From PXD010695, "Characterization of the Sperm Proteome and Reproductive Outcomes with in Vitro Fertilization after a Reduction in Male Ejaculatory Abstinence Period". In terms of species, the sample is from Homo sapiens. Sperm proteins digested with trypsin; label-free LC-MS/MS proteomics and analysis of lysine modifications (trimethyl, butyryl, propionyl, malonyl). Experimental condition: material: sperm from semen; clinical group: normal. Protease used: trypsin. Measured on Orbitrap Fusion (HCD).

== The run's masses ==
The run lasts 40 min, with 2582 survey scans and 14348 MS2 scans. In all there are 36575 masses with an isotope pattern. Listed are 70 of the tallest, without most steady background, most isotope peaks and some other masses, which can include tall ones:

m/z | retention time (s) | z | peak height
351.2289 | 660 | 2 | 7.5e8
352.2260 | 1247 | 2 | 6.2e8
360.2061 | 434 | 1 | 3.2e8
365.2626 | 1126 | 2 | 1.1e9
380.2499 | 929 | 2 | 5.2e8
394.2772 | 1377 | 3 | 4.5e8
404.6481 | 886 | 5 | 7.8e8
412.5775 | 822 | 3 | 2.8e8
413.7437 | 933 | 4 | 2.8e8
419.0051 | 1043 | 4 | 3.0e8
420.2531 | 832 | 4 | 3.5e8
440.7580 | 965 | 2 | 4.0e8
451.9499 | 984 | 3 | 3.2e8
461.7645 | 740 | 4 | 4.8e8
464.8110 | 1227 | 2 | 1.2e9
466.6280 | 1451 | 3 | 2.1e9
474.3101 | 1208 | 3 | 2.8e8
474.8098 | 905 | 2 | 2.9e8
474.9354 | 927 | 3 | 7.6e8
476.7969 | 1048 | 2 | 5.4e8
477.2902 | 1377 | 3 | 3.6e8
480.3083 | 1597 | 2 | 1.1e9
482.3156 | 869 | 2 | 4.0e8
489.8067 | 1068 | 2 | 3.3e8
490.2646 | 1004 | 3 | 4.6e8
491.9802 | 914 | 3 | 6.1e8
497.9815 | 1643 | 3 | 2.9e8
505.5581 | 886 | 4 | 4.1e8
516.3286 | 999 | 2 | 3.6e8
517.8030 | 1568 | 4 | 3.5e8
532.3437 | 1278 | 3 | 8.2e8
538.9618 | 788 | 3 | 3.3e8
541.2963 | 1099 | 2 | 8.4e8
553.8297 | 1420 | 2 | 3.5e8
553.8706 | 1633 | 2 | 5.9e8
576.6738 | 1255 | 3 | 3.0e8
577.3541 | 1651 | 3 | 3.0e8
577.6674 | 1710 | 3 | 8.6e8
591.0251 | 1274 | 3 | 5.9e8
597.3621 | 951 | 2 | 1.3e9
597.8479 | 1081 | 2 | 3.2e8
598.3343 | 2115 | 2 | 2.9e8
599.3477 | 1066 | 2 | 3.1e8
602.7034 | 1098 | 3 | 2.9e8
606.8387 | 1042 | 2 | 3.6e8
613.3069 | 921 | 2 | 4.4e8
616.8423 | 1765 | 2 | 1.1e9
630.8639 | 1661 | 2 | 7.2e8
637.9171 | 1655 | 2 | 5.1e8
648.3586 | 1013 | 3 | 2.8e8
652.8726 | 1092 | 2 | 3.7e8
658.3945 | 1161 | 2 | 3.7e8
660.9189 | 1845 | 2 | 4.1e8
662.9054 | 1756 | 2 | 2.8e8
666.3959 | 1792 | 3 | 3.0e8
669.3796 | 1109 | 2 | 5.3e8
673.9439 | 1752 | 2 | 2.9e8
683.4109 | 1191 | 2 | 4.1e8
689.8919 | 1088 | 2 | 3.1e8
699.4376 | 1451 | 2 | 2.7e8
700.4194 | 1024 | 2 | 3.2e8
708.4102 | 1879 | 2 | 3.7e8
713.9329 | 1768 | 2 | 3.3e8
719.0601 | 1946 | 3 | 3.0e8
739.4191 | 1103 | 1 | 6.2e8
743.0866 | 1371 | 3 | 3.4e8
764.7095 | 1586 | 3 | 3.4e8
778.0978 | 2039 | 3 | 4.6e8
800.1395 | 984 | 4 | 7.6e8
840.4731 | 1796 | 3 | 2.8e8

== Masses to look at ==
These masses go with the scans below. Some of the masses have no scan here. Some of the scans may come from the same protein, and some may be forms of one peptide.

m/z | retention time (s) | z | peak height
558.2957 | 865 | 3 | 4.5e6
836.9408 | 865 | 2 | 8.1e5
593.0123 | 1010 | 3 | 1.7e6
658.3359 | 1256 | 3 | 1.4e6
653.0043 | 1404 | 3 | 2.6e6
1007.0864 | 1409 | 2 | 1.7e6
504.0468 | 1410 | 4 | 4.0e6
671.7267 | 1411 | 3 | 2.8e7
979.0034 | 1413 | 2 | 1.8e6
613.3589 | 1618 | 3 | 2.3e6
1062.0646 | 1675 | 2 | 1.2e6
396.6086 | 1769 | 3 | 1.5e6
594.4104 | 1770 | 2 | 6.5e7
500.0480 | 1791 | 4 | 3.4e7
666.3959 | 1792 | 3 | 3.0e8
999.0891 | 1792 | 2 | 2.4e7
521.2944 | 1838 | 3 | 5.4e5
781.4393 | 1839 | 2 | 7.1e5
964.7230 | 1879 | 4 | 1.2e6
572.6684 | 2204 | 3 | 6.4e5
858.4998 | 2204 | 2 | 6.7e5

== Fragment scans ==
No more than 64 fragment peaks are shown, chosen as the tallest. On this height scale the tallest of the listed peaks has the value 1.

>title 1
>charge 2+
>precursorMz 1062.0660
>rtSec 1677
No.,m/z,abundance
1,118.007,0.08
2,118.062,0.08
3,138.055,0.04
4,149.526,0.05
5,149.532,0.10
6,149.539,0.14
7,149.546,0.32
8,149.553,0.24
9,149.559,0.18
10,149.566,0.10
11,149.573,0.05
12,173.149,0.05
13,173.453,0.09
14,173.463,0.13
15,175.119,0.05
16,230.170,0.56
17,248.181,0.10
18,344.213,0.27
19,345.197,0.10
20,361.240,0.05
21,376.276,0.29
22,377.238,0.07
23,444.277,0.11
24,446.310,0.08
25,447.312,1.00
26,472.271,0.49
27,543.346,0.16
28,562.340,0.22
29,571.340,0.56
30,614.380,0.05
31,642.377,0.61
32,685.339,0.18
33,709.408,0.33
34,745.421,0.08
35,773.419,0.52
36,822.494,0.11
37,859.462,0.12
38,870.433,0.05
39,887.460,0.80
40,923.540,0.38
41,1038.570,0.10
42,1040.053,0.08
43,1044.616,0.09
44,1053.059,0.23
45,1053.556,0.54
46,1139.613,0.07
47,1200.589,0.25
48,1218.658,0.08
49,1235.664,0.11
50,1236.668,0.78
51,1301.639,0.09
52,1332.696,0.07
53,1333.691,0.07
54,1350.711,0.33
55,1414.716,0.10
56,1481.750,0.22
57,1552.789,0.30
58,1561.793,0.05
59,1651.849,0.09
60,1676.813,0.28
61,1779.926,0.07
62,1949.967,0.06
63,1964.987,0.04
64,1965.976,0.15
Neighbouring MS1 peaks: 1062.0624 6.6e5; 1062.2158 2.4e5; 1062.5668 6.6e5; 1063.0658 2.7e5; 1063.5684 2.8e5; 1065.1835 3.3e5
Marked peaks: 376.276 y1 | 447.312 y2 | 562.340 y3 | 709.408 y4 | 822.494 y5 | 923.540 y6 | 1038.570 y7 | 1139.613 y8 | 1236.668 y9 | 1350.711 y10 | 1481.750 y11 | 1552.789 y12 | 1651.849 y13 | 1779.926 y14 | 344.213 b1 | 472.271 b2 | 571.340 b3 | 642.377 b4 | 773.419 b5 | 887.460 b6 | 1200.589 b9 | 1301.639 b10 | 1414.716 b11 | 1561.793 b12 | 1676.813 b13 | 1218.658 y9-H2O | 1332.696 y10-H2O | 1333.691 y10-NH3 | 870.433 b6-NH3 | 444.277 a2 | 543.346 a3 | 614.380 a4 | 745.421 a5 | 859.462 a6 | 1053.059 prec-H2O^2+ | 1053.556 prec-NH3^2+ | 230.170 intact tag
Top hit: [TMT6plex]-NQVAMNPTN[Deamidated]TIFDAK[TMT6plex] 0.99

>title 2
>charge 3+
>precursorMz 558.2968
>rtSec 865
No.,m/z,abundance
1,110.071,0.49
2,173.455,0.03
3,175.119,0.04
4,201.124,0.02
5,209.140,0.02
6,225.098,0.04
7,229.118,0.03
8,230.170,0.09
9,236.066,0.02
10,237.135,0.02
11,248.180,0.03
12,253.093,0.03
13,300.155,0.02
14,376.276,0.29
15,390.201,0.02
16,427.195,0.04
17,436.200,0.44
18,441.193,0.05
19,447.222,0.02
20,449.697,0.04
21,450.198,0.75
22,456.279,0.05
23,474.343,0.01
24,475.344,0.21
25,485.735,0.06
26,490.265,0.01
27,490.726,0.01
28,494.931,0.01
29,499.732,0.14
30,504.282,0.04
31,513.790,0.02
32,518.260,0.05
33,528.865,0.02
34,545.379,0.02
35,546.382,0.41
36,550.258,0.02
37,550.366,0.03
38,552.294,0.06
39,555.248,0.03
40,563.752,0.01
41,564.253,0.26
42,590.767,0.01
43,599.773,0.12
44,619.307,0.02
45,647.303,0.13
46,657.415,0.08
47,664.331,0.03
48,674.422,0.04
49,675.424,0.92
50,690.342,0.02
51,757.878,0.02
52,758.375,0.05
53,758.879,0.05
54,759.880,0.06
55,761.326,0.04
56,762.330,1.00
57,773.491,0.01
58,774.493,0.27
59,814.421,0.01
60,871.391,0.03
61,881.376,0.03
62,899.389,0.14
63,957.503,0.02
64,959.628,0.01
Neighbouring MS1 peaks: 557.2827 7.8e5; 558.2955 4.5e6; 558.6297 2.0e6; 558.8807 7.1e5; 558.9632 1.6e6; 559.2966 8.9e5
Marked peaks: 376.276 y1 | 475.344 y2 | 546.382 y3 | 675.424 y4 | 774.493 y5 | 456.279 y6^2+ | 513.790 y7^2+ | 390.201 b1 | 447.222 b2 | 518.260 b3 | 647.303 b4 | 762.330 b5 | 899.389 b6 | 450.198 b6^2+ | 499.732 b7^2+ | 564.253 b8^2+ | 599.773 b9^2+ | 657.415 y4-H2O | 881.376 b6-H2O | 441.193 b6-H2O^2+ | 490.726 b7-H2O^2+ | 555.248 b8-H2O^2+ | 590.767 b9-H2O^2+ | 490.265 a3 | 619.307 a4 | 871.391 a6 | 552.294 prec-H2O^3+ | 201.124 int VE-CO | 209.140 int HV-CO | 225.098 int DH-CO | 229.118 int VE | 237.135 int HV | 253.093 int DH | 300.155 int VEA | 110.071 immonium H | 230.170 intact tag
Top hit: [TMT6plex]-C[Carbamidomethyl]GAEDHVEAVK[TMT6plex] 0.99

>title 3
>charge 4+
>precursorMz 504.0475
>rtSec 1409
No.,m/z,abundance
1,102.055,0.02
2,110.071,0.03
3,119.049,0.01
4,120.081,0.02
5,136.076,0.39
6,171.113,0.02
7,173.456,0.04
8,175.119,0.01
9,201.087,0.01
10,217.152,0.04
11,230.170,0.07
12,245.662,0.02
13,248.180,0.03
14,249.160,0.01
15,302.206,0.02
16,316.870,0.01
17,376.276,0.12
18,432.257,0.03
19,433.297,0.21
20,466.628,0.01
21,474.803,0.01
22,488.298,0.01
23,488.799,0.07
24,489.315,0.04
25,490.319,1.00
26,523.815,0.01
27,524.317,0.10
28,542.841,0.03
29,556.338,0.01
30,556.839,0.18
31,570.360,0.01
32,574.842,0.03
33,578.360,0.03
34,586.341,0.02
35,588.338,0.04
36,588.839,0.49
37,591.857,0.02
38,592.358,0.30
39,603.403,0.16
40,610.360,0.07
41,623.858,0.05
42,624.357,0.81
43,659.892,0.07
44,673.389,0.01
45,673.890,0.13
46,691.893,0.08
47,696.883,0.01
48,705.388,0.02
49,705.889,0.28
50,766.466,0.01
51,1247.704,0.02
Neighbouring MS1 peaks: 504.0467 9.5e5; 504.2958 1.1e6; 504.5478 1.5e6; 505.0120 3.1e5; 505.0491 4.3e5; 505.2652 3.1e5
Marked peaks: 376.276 y1 | 433.297 y2 | 217.152 y2^2+ | 490.319 y3 | 245.662 y3^2+ | 603.403 y4 | 302.206 y4^2+ | 766.466 y5 | 432.257 b3^2+ | 488.799 b4^2+ | 524.317 b5^2+ | 588.839 b6^2+ | 1247.704 b7 | 624.357 b7^2+ | 705.889 b8^2+ | 696.883 b8-H2O^2+ | 171.113 int LG | 201.087 int AE | 102.055 immonium E | 136.076 immonium Y | 230.170 intact tag
Top hit: [TMT6plex]-M[Oxidation]K[TMT6plex]EIAEAYLGGK[TMT6plex] 0.99

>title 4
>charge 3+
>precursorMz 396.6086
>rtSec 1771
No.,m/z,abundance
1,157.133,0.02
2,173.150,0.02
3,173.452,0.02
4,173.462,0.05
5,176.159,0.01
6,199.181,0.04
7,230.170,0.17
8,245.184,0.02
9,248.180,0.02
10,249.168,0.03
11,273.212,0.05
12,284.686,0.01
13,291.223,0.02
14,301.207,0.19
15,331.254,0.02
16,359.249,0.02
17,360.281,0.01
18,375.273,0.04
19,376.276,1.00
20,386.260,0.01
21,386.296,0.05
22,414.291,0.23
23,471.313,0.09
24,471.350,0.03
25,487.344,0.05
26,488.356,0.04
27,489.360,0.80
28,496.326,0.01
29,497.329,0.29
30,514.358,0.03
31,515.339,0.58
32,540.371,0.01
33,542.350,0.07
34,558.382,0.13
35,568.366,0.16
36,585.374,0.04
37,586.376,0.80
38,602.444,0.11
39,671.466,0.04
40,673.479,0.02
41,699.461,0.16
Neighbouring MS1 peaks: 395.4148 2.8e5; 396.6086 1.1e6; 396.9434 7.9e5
Marked peaks: 376.276 y1 | 489.360 y2 | 245.184 y2^2+ | 602.444 y3 | 673.479 y4 | 301.207 b1 | 414.291 b2 | 515.339 b3 | 586.376 b4 | 699.461 b5 | 359.249 y1-NH3 | 471.350 y2-H2O | 497.329 b3-H2O | 568.366 b4-H2O | 273.212 a1 | 386.296 a2 | 487.344 a3 | 558.382 a4 | 671.466 a5 | 230.170 intact tag
Top hit: [TMT6plex]-ALTALLK[TMT6plex] 0.95

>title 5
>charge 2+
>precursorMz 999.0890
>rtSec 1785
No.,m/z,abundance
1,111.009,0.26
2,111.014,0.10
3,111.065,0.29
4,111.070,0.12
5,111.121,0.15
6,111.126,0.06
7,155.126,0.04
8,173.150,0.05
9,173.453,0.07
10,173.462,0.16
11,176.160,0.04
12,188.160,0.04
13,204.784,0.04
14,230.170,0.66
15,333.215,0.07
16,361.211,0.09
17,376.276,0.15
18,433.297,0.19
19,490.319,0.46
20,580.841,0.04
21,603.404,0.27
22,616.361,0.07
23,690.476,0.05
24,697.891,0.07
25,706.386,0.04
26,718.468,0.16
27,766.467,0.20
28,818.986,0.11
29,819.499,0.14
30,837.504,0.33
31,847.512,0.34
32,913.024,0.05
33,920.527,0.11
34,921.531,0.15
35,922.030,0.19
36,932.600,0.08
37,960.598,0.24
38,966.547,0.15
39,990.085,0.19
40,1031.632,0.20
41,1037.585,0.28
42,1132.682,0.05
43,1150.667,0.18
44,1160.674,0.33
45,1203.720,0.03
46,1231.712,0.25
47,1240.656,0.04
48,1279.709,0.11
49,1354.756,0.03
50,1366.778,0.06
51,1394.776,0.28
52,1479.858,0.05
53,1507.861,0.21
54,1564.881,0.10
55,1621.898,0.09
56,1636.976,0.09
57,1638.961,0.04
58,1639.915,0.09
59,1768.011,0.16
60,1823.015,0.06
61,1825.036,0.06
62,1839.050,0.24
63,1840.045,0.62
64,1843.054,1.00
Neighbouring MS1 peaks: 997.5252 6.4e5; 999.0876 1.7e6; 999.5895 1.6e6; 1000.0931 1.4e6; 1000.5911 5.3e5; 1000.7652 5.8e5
Compared with scan 3, this peptide measures about 16.00 Da lighter. Recurring here: that scan's y1, y2, y3, y4 and y5. Shifted by that mass, divided by the ion's charge: that scan's b6^2+ to 580.841, b7 to 1231.712, b7^2+ to 616.361, b8^2+ to 697.891.
Marked peaks: 376.276 y1 | 433.297 y2 | 490.319 y3 | 603.404 y4 | 766.467 y5 | 837.504 y6 | 966.547 y7 | 1037.585 y8 | 1150.667 y9 | 1279.709 y10 | 1636.976 y11 | 818.986 y11^2+ | 361.211 b1 | 718.468 b2 | 847.512 b3 | 960.598 b4 | 1031.632 b5 | 1160.674 b6 | 580.841 b6^2+ | 1231.712 b7 | 616.361 b7^2+ | 1394.776 b8 | 697.891 b8^2+ | 1507.861 b9 | 1564.881 b10 | 1621.898 b11 | 333.215 a1 | 690.476 a2 | 932.600 a4 | 1132.682 a6 | 1203.720 a7 | 1366.778 a8 | 1479.858 a9 | 990.085 prec-H2O^2+ | 230.170 intact tag
Top hit: [TMT6plex]-MK[TMT6plex]EIAEAYLGGK[TMT6plex] 0.99

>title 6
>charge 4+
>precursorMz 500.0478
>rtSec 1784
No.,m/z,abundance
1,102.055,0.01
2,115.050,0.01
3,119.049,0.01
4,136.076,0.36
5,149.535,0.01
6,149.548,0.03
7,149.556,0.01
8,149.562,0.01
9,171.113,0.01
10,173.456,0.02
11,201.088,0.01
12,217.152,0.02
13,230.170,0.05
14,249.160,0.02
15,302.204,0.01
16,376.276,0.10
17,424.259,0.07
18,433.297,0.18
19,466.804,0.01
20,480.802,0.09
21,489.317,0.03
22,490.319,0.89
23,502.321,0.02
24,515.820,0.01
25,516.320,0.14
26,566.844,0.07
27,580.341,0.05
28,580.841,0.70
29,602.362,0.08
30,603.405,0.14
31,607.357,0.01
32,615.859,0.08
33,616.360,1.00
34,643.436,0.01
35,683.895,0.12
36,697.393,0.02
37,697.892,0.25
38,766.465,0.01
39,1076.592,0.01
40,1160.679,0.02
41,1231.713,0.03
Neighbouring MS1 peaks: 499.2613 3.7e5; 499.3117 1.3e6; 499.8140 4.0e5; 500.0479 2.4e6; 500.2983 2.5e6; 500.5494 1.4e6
The same neutral mass as scan 5, in a different charge state and at about the same time. The peaks in common include scan 5's b7, b7^2+, b8^2+, y1, y2, y3, y4 and y5.
Marked peaks: 376.276 y1 | 433.297 y2 | 217.152 y2^2+ | 490.319 y3 | 603.405 y4 | 302.204 y4^2+ | 766.465 y5 | 424.259 b3^2+ | 480.802 b4^2+ | 516.320 b5^2+ | 1160.679 b6 | 580.841 b6^2+ | 1231.713 b7 | 616.360 b7^2+ | 697.892 b8^2+ | 607.357 b7-H2O^2+ | 115.050 int GG | 171.113 int LG | 201.088 int AE | 102.055 immonium E | 136.076 immonium Y | 230.170 intact tag
Top hit: [TMT6plex]-MK[TMT6plex]EIAEAYLGGK[TMT6plex] 0.99

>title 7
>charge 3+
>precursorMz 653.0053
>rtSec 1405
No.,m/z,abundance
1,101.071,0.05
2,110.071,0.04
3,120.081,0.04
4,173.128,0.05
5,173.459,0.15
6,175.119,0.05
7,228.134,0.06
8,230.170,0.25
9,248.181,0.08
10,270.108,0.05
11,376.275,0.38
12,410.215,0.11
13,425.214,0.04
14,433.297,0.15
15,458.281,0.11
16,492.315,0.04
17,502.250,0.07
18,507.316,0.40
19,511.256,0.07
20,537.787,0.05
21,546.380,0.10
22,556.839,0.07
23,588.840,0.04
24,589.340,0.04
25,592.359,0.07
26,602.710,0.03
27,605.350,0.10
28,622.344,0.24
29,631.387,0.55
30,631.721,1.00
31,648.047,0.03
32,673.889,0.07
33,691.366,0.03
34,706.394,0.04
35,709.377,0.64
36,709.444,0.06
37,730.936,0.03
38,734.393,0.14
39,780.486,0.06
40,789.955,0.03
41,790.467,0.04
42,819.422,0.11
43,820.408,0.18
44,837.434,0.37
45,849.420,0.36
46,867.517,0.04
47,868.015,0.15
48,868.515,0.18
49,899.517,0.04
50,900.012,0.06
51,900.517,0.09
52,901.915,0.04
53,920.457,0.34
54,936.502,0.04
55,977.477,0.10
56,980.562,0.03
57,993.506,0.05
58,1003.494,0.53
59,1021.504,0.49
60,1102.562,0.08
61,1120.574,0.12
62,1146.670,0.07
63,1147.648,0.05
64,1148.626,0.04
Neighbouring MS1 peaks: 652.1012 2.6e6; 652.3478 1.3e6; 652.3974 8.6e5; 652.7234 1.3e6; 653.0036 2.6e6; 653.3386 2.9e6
Marked peaks: 376.275 y1 | 507.316 y2 | 622.344 y3 | 709.377 y4 | 837.434 y5 | 936.502 y6 | 458.281 b1 | 605.350 b2 | 734.393 b3 | 849.420 b4 | 425.214 b4^2+ | 920.457 b5 | 1021.504 b6 | 511.256 b6^2+ | 1120.574 b7 | 691.366 y4-H2O | 819.422 y5-H2O | 820.408 y5-NH3 | 410.215 y5-H2O^2+ | 1003.494 b6-H2O | 502.250 b6-H2O^2+ | 1102.562 b7-H2O | 706.394 a3 | 993.506 a6 | 228.134 int VQ | 101.071 immonium Q | 120.081 immonium F | 230.170 intact tag
Top hit: [TMT6plex]-K[Succinyl]FEDATVQSDMK[TMT6plex] 0.90

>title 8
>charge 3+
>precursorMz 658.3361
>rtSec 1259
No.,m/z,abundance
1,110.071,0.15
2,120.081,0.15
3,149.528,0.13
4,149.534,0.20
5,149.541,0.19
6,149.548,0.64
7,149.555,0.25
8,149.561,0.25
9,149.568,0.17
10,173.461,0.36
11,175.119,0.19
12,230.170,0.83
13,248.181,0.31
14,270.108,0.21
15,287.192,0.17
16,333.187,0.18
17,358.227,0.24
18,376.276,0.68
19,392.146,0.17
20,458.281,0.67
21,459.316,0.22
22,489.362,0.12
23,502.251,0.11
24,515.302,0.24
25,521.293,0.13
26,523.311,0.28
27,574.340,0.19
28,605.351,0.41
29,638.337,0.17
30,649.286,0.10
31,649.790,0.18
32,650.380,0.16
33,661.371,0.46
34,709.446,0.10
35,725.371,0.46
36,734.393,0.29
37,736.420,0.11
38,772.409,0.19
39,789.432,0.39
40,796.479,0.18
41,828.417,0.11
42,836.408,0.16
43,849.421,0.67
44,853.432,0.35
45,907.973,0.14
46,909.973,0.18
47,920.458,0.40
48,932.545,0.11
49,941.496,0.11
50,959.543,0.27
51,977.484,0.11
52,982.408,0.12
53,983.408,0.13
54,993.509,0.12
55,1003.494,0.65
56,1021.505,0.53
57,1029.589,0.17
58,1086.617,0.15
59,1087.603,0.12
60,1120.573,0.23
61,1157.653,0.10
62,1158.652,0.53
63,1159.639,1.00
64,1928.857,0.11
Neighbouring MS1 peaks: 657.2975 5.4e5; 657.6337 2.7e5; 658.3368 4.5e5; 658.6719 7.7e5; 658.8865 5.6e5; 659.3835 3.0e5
Against scan 7, the neutral mass is about 15.99 Da heavier. Recurring here: that scan's b1, b2, b3, b4, b5, b6, b7 and y1. Shifted by that mass: that scan's y2 to 523.311, y3 to 638.337, y4 to 725.371, y5 to 853.432.
Marked peaks: 376.276 y1 | 523.311 y2 | 638.337 y3 | 725.371 y4 | 853.432 y5 | 458.281 b1 | 605.351 b2 | 734.393 b3 | 849.421 b4 | 920.458 b5 | 1021.505 b6 | 1120.573 b7 | 459.316 y2-CH4SO | 574.340 y3-CH4SO | 661.371 y4-CH4SO | 789.432 y5-CH4SO | 836.408 y5-NH3 | 1003.494 b6-H2O | 502.251 b6-H2O^2+ | 993.509 a6 | 392.146 int FED | 120.081 immonium F | 230.170 intact tag
Top hit: [TMT6plex]-K[Succinyl]FEDATVQSDM[Oxidation]K[TMT6plex] 0.90

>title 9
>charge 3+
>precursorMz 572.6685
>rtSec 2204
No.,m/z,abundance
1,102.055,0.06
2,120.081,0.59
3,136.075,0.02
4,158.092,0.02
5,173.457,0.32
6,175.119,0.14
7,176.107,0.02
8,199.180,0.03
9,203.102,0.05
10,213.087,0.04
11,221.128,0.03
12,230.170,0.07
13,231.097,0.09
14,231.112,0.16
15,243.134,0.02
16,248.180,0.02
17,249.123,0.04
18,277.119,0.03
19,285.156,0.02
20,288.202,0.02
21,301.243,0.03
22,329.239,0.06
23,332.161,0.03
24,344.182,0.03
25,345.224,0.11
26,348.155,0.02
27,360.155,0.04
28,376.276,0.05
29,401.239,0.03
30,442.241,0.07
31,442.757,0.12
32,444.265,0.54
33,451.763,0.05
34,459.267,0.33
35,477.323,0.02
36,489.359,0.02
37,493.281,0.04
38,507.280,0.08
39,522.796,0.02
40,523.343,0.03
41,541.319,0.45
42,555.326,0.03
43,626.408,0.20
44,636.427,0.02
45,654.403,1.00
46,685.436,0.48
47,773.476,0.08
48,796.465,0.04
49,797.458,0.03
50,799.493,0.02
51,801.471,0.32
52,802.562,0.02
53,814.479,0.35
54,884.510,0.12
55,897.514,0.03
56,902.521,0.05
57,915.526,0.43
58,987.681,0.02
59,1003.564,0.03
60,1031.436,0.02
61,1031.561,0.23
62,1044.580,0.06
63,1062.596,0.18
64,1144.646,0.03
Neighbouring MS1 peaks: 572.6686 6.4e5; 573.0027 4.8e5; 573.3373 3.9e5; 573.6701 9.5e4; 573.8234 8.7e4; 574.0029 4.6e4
Marked peaks: 175.119 y1 | 288.202 y2 | 345.224 y3 | 459.267 y4 | 685.436 y6 | 814.479 y7 | 915.526 y8 | 1062.596 y9 | 329.239 b1 | 444.265 b2 | 541.319 b3 | 654.403 b4 | 801.471 b5 | 902.521 b6 | 1031.561 b7 | 1144.646 b8 | 158.092 y1-NH3 | 442.241 y4-NH3 | 555.326 y5-NH3 | 796.465 y7-H2O | 797.458 y7-NH3 | 897.514 y8-H2O | 1044.580 y9-H2O | 522.796 y9-H2O^2+ | 884.510 b6-H2O | 301.243 a1 | 626.408 a4 | 773.476 a5 | 1003.564 a7 | 203.102 int TE-CO | 213.087 int DP | 221.128 int FT-CO | 231.097 int TE | 231.112 int FT-H2O | 243.134 int EL | 249.123 int FT | 285.156 int LNG | 344.182 int TEL | 102.055 immonium E | 120.081 immonium F | 230.170 intact tag
Top hit: [TMT6plex]-VDPLFTELLNGIR 0.99

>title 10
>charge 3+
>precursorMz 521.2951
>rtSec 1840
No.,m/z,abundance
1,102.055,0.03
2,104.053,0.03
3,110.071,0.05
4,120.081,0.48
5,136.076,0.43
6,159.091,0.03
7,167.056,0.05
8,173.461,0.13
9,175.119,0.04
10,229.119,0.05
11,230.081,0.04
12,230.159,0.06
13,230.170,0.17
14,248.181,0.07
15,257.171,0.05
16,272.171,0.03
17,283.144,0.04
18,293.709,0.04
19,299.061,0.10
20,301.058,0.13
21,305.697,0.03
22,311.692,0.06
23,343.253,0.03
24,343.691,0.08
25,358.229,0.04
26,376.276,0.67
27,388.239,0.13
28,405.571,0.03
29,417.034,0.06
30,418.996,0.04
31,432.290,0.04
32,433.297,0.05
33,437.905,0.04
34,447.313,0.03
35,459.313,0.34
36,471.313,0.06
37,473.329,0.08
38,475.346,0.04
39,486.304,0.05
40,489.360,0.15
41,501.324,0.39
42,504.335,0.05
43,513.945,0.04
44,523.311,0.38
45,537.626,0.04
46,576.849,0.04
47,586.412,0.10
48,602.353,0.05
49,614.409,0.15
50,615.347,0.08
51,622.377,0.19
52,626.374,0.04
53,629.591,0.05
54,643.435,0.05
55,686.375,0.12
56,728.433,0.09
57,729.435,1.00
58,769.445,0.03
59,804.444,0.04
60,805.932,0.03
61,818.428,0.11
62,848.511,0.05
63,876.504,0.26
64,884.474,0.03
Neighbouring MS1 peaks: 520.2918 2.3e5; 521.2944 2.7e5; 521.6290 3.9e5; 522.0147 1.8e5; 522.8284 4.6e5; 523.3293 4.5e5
Marked peaks: 376.276 y1 | 523.311 y2 | 686.375 y3 | 343.691 y3^2+ | 388.239 b2 | 501.324 b3 | 614.409 b4 | 729.435 b5 | 876.504 b6 | 459.313 y2-CH4SO | 622.377 y3-CH4SO | 311.692 y3-CH4SO^2+ | 769.445 y4-CH4SO | 884.474 y5-CH4SO | 473.329 a3 | 586.412 a4 | 848.511 a6 | 229.119 int LD | 104.053 immonium M | 120.081 immonium F | 136.076 immonium Y | 230.170 intact tag
Top hit: [TMT6plex]-SALLDFYM[Oxidation]K[TMT6plex] 0.99

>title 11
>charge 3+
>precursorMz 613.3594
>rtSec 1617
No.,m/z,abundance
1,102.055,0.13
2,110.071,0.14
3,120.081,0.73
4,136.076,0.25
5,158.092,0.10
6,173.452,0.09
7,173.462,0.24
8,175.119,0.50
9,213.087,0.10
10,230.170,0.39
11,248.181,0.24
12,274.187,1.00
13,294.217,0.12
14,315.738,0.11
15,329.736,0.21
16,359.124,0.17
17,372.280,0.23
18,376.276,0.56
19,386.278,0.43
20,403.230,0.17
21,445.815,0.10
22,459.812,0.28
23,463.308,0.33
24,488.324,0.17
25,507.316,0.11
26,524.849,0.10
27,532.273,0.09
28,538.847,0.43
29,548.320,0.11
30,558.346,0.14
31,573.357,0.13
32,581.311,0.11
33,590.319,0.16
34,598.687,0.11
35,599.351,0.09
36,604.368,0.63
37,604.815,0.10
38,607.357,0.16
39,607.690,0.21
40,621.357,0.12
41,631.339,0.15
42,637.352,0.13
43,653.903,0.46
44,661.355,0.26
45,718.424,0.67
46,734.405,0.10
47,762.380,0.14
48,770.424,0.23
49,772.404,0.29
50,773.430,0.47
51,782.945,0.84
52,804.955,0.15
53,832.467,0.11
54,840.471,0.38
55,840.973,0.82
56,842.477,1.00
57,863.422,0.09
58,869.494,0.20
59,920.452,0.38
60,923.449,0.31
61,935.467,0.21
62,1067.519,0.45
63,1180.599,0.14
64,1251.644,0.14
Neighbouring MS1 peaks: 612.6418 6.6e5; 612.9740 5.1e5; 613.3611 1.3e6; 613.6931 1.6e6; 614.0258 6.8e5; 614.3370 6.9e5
Marked peaks: 175.119 y1 | 274.187 y2 | 403.230 y3 | 532.273 y4 | 631.339 y5 | 762.380 y6 | 863.422 y7 | 920.452 y8 | 1067.519 y9 | 1180.599 y10 | 1251.644 y11 | 294.217 b1^2+ | 329.736 b2^2+ | 386.278 b3^2+ | 459.812 b4^2+ | 488.324 b5^2+ | 538.847 b6^2+ | 604.368 b7^2+ | 653.903 b8^2+ | 718.424 b9^2+ | 782.945 b10^2+ | 158.092 y1-NH3 | 607.357 prec-H2O^3+ | 102.055 immonium E | 120.081 immonium F | 230.170 intact tag | 607.690 prec-H2O^3+ isotope
Top hit: [TMT6plex]-K[TMT6plex]ALFGTMVEEVR 0.99

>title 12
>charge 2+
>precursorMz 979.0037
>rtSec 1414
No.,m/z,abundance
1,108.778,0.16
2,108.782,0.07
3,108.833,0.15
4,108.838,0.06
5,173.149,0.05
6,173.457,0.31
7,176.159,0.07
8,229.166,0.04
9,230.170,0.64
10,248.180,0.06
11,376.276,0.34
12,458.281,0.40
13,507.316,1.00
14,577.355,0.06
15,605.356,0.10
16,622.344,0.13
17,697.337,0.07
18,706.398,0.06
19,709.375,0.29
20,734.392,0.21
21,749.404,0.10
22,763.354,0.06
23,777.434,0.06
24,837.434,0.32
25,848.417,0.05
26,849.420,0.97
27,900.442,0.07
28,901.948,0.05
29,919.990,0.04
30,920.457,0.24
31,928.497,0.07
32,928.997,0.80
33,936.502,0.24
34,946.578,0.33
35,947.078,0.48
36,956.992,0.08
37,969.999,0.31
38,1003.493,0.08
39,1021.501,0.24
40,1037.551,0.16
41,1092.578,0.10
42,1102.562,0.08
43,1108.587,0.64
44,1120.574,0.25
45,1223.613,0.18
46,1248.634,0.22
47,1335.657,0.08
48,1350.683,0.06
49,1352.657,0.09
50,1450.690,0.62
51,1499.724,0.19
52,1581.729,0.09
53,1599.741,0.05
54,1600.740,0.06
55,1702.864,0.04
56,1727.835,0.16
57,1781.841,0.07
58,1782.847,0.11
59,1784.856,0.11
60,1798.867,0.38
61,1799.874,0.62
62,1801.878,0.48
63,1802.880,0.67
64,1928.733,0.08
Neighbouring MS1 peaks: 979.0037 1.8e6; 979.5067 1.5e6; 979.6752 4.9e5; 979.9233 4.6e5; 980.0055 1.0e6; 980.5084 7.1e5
The same neutral mass as scan 7, in a different charge state and at about the same time. Recurring here: scan 7's b6, b7, y1, y2, y3, y4, y5 and y6.
Marked peaks: 376.276 y1 | 507.316 y2 | 622.344 y3 | 709.375 y4 | 837.434 y5 | 936.502 y6 | 1037.551 y7 | 1108.587 y8 | 1223.613 y9 | 1352.657 y10 | 1499.724 y11 | 458.281 b1 | 605.356 b2 | 734.392 b3 | 849.420 b4 | 920.457 b5 | 1021.501 b6 | 1120.574 b7 | 1248.634 b8 | 1335.657 b9 | 1450.690 b10 | 1581.729 b11 | 1003.493 b6-H2O | 1102.562 b7-H2O | 577.355 a2 | 706.398 a3 | 1092.578 a7 | 969.999 prec-H2O^2+ | 230.170 intact tag
Top hit: [TMT6plex]-K[Succinyl]FEDATVQSDMK[TMT6plex] 0.90

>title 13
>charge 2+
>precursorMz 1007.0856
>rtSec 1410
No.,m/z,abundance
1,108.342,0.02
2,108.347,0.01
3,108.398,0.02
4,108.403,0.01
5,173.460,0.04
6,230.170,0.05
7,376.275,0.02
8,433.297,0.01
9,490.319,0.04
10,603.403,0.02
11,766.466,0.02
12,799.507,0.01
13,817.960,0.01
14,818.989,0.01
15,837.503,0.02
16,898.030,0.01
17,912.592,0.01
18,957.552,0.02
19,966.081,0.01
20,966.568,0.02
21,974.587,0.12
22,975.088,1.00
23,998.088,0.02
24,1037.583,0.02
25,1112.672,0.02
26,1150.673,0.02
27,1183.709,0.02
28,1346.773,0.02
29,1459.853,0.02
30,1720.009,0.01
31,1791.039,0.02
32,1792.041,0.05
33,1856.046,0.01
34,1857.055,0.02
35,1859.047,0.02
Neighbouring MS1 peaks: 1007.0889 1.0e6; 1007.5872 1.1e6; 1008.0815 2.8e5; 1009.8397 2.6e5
Same neutral mass as scan 3, at another charge and at about the same time. The peaks in common include that scan's y1, y2, y3, y4 and y5.
Marked peaks: 376.275 y1 | 433.297 y2 | 490.319 y3 | 603.403 y4 | 766.466 y5 | 837.503 y6 | 1037.583 y8 | 1150.673 y9 | 818.989 y11^2+ | 799.507 b3-CH4SO | 912.592 b4-CH4SO | 1112.672 b6-CH4SO | 1183.709 b7-CH4SO | 1346.773 b8-CH4SO | 1459.853 b9-CH4SO | 975.088 prec-CH4SO^2+ | 998.088 prec-H2O^2+ | 230.170 intact tag
Top hit: [TMT6plex]-M[Oxidation]K[TMT6plex]EIAEAYLGGK[TMT6plex] 0.90

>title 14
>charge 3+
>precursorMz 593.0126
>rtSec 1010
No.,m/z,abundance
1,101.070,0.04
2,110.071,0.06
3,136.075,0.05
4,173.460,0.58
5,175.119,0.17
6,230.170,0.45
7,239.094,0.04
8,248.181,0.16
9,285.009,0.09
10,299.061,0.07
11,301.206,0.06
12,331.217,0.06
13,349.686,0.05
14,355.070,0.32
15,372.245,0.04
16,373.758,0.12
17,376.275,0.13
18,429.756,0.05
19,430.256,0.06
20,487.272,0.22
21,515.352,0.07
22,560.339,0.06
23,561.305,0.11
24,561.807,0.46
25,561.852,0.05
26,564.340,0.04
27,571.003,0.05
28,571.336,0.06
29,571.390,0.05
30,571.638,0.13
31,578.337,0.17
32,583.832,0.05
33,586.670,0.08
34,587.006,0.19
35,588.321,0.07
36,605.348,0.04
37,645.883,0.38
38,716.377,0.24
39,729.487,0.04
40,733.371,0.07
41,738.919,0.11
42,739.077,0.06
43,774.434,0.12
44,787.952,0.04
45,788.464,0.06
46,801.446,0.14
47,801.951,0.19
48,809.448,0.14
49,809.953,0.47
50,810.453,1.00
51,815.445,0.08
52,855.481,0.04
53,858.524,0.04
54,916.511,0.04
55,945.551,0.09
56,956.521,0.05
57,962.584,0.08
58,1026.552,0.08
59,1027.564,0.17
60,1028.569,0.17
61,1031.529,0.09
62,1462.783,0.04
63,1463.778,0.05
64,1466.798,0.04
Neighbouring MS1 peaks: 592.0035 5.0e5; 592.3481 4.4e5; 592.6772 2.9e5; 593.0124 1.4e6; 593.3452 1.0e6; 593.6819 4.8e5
Marked peaks: 175.119 y1 | 373.758 y4^2+ | 962.584 y6 | 645.883 y9^2+ | 738.919 y11^2+ | 301.206 b1 | 372.245 b2 | 487.272 b3 | 588.321 b4 | 716.377 b5 | 815.445 b6 | 1031.529 b8 | 801.951 b11^2+ | 515.352 y2-NH3 | 729.487 y4-NH3 | 858.524 y5-NH3 | 945.551 y6-NH3 | 587.006 prec-H2O^3+ | 101.070 immonium Q | 230.170 intact tag
Top hit: [TMT6plex]-AADTQVSETLK[TMT6plex]R 0.99

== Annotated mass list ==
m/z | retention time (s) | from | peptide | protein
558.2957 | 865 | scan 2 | [TMT6plex]-C[Carbamidomethyl]GAEDHVEAVK[TMT6plex] | AARSD1
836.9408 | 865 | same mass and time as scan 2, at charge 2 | [TMT6plex]-C[Carbamidomethyl]GAEDHVEAVK[TMT6plex] | AARSD1
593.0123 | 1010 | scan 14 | [TMT6plex]-AADTQVSETLK[TMT6plex]R | GCN1
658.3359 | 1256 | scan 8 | [TMT6plex]-K[Succinyl]FEDATVQSDM[Oxidation]K[TMT6plex] | HSPA2
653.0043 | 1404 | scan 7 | [TMT6plex]-K[Succinyl]FEDATVQSDMK[TMT6plex] | HSPA2
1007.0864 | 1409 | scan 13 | [TMT6plex]-M[Oxidation]K[TMT6plex]EIAEAYLGGK[TMT6plex] | HSPA2
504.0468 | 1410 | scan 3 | [TMT6plex]-M[Oxidation]K[TMT6plex]EIAEAYLGGK[TMT6plex] | HSPA2
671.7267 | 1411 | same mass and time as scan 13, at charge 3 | [TMT6plex]-M[Oxidation]K[TMT6plex]EIAEAYLGGK[TMT6plex] | HSPA2
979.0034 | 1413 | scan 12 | [TMT6plex]-K[Succinyl]FEDATVQSDMK[TMT6plex] | HSPA2
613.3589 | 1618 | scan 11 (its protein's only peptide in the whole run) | [TMT6plex]-K[TMT6plex]ALFGTMVEEVR | MMEL1 (rests on one peptide)
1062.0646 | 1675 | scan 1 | [TMT6plex]-NQVAMNPTN[Deamidated]TIFDAK[TMT6plex] | HSPA2
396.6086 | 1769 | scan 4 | [TMT6plex]-ALTALLK[TMT6plex] | AARSD1 (or a close relative)
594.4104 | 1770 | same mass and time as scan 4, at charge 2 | [TMT6plex]-ALTALLK[TMT6plex] | AARSD1 (or a close relative)
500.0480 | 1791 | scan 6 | [TMT6plex]-MK[TMT6plex]EIAEAYLGGK[TMT6plex] | HSPA2
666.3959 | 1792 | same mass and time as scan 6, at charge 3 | [TMT6plex]-MK[TMT6plex]EIAEAYLGGK[TMT6plex] | HSPA2
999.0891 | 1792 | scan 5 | [TMT6plex]-MK[TMT6plex]EIAEAYLGGK[TMT6plex] | HSPA2
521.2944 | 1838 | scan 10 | [TMT6plex]-SALLDFYM[Oxidation]K[TMT6plex] | GCN1
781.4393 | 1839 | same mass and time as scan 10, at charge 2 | [TMT6plex]-SALLDFYM[Oxidation]K[TMT6plex] | GCN1
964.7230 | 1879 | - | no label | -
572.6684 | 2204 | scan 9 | [TMT6plex]-VDPLFTELLNGIR | GCN1
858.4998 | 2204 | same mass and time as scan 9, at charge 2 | [TMT6plex]-VDPLFTELLNGIR | GCN1

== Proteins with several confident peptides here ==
- Scans 1, 3, 5, 6, 7, 8, 12 and 13: 3 peptides of Heat shock-related 70 kDa protein 2 (HSPA2, P54652). These scans cover residues 58-72, 78-89 and 128-139 of its 639 residues.
- Scans 2 and 4: 2 peptides of Alanyl-tRNA editing protein Aarsd1 (AARSD1, Q9BTE6). These scans cover residues 259-276 of its 412 residues. 1 of the peptides could also come from a close relative.
- Scans 9, 10 and 14: 3 peptides of Stalled ribosome sensor GCN1 (GCN1, Q92616). These scans cover residues 2-13, 221-229 and 2381-2393 of its 2671 residues.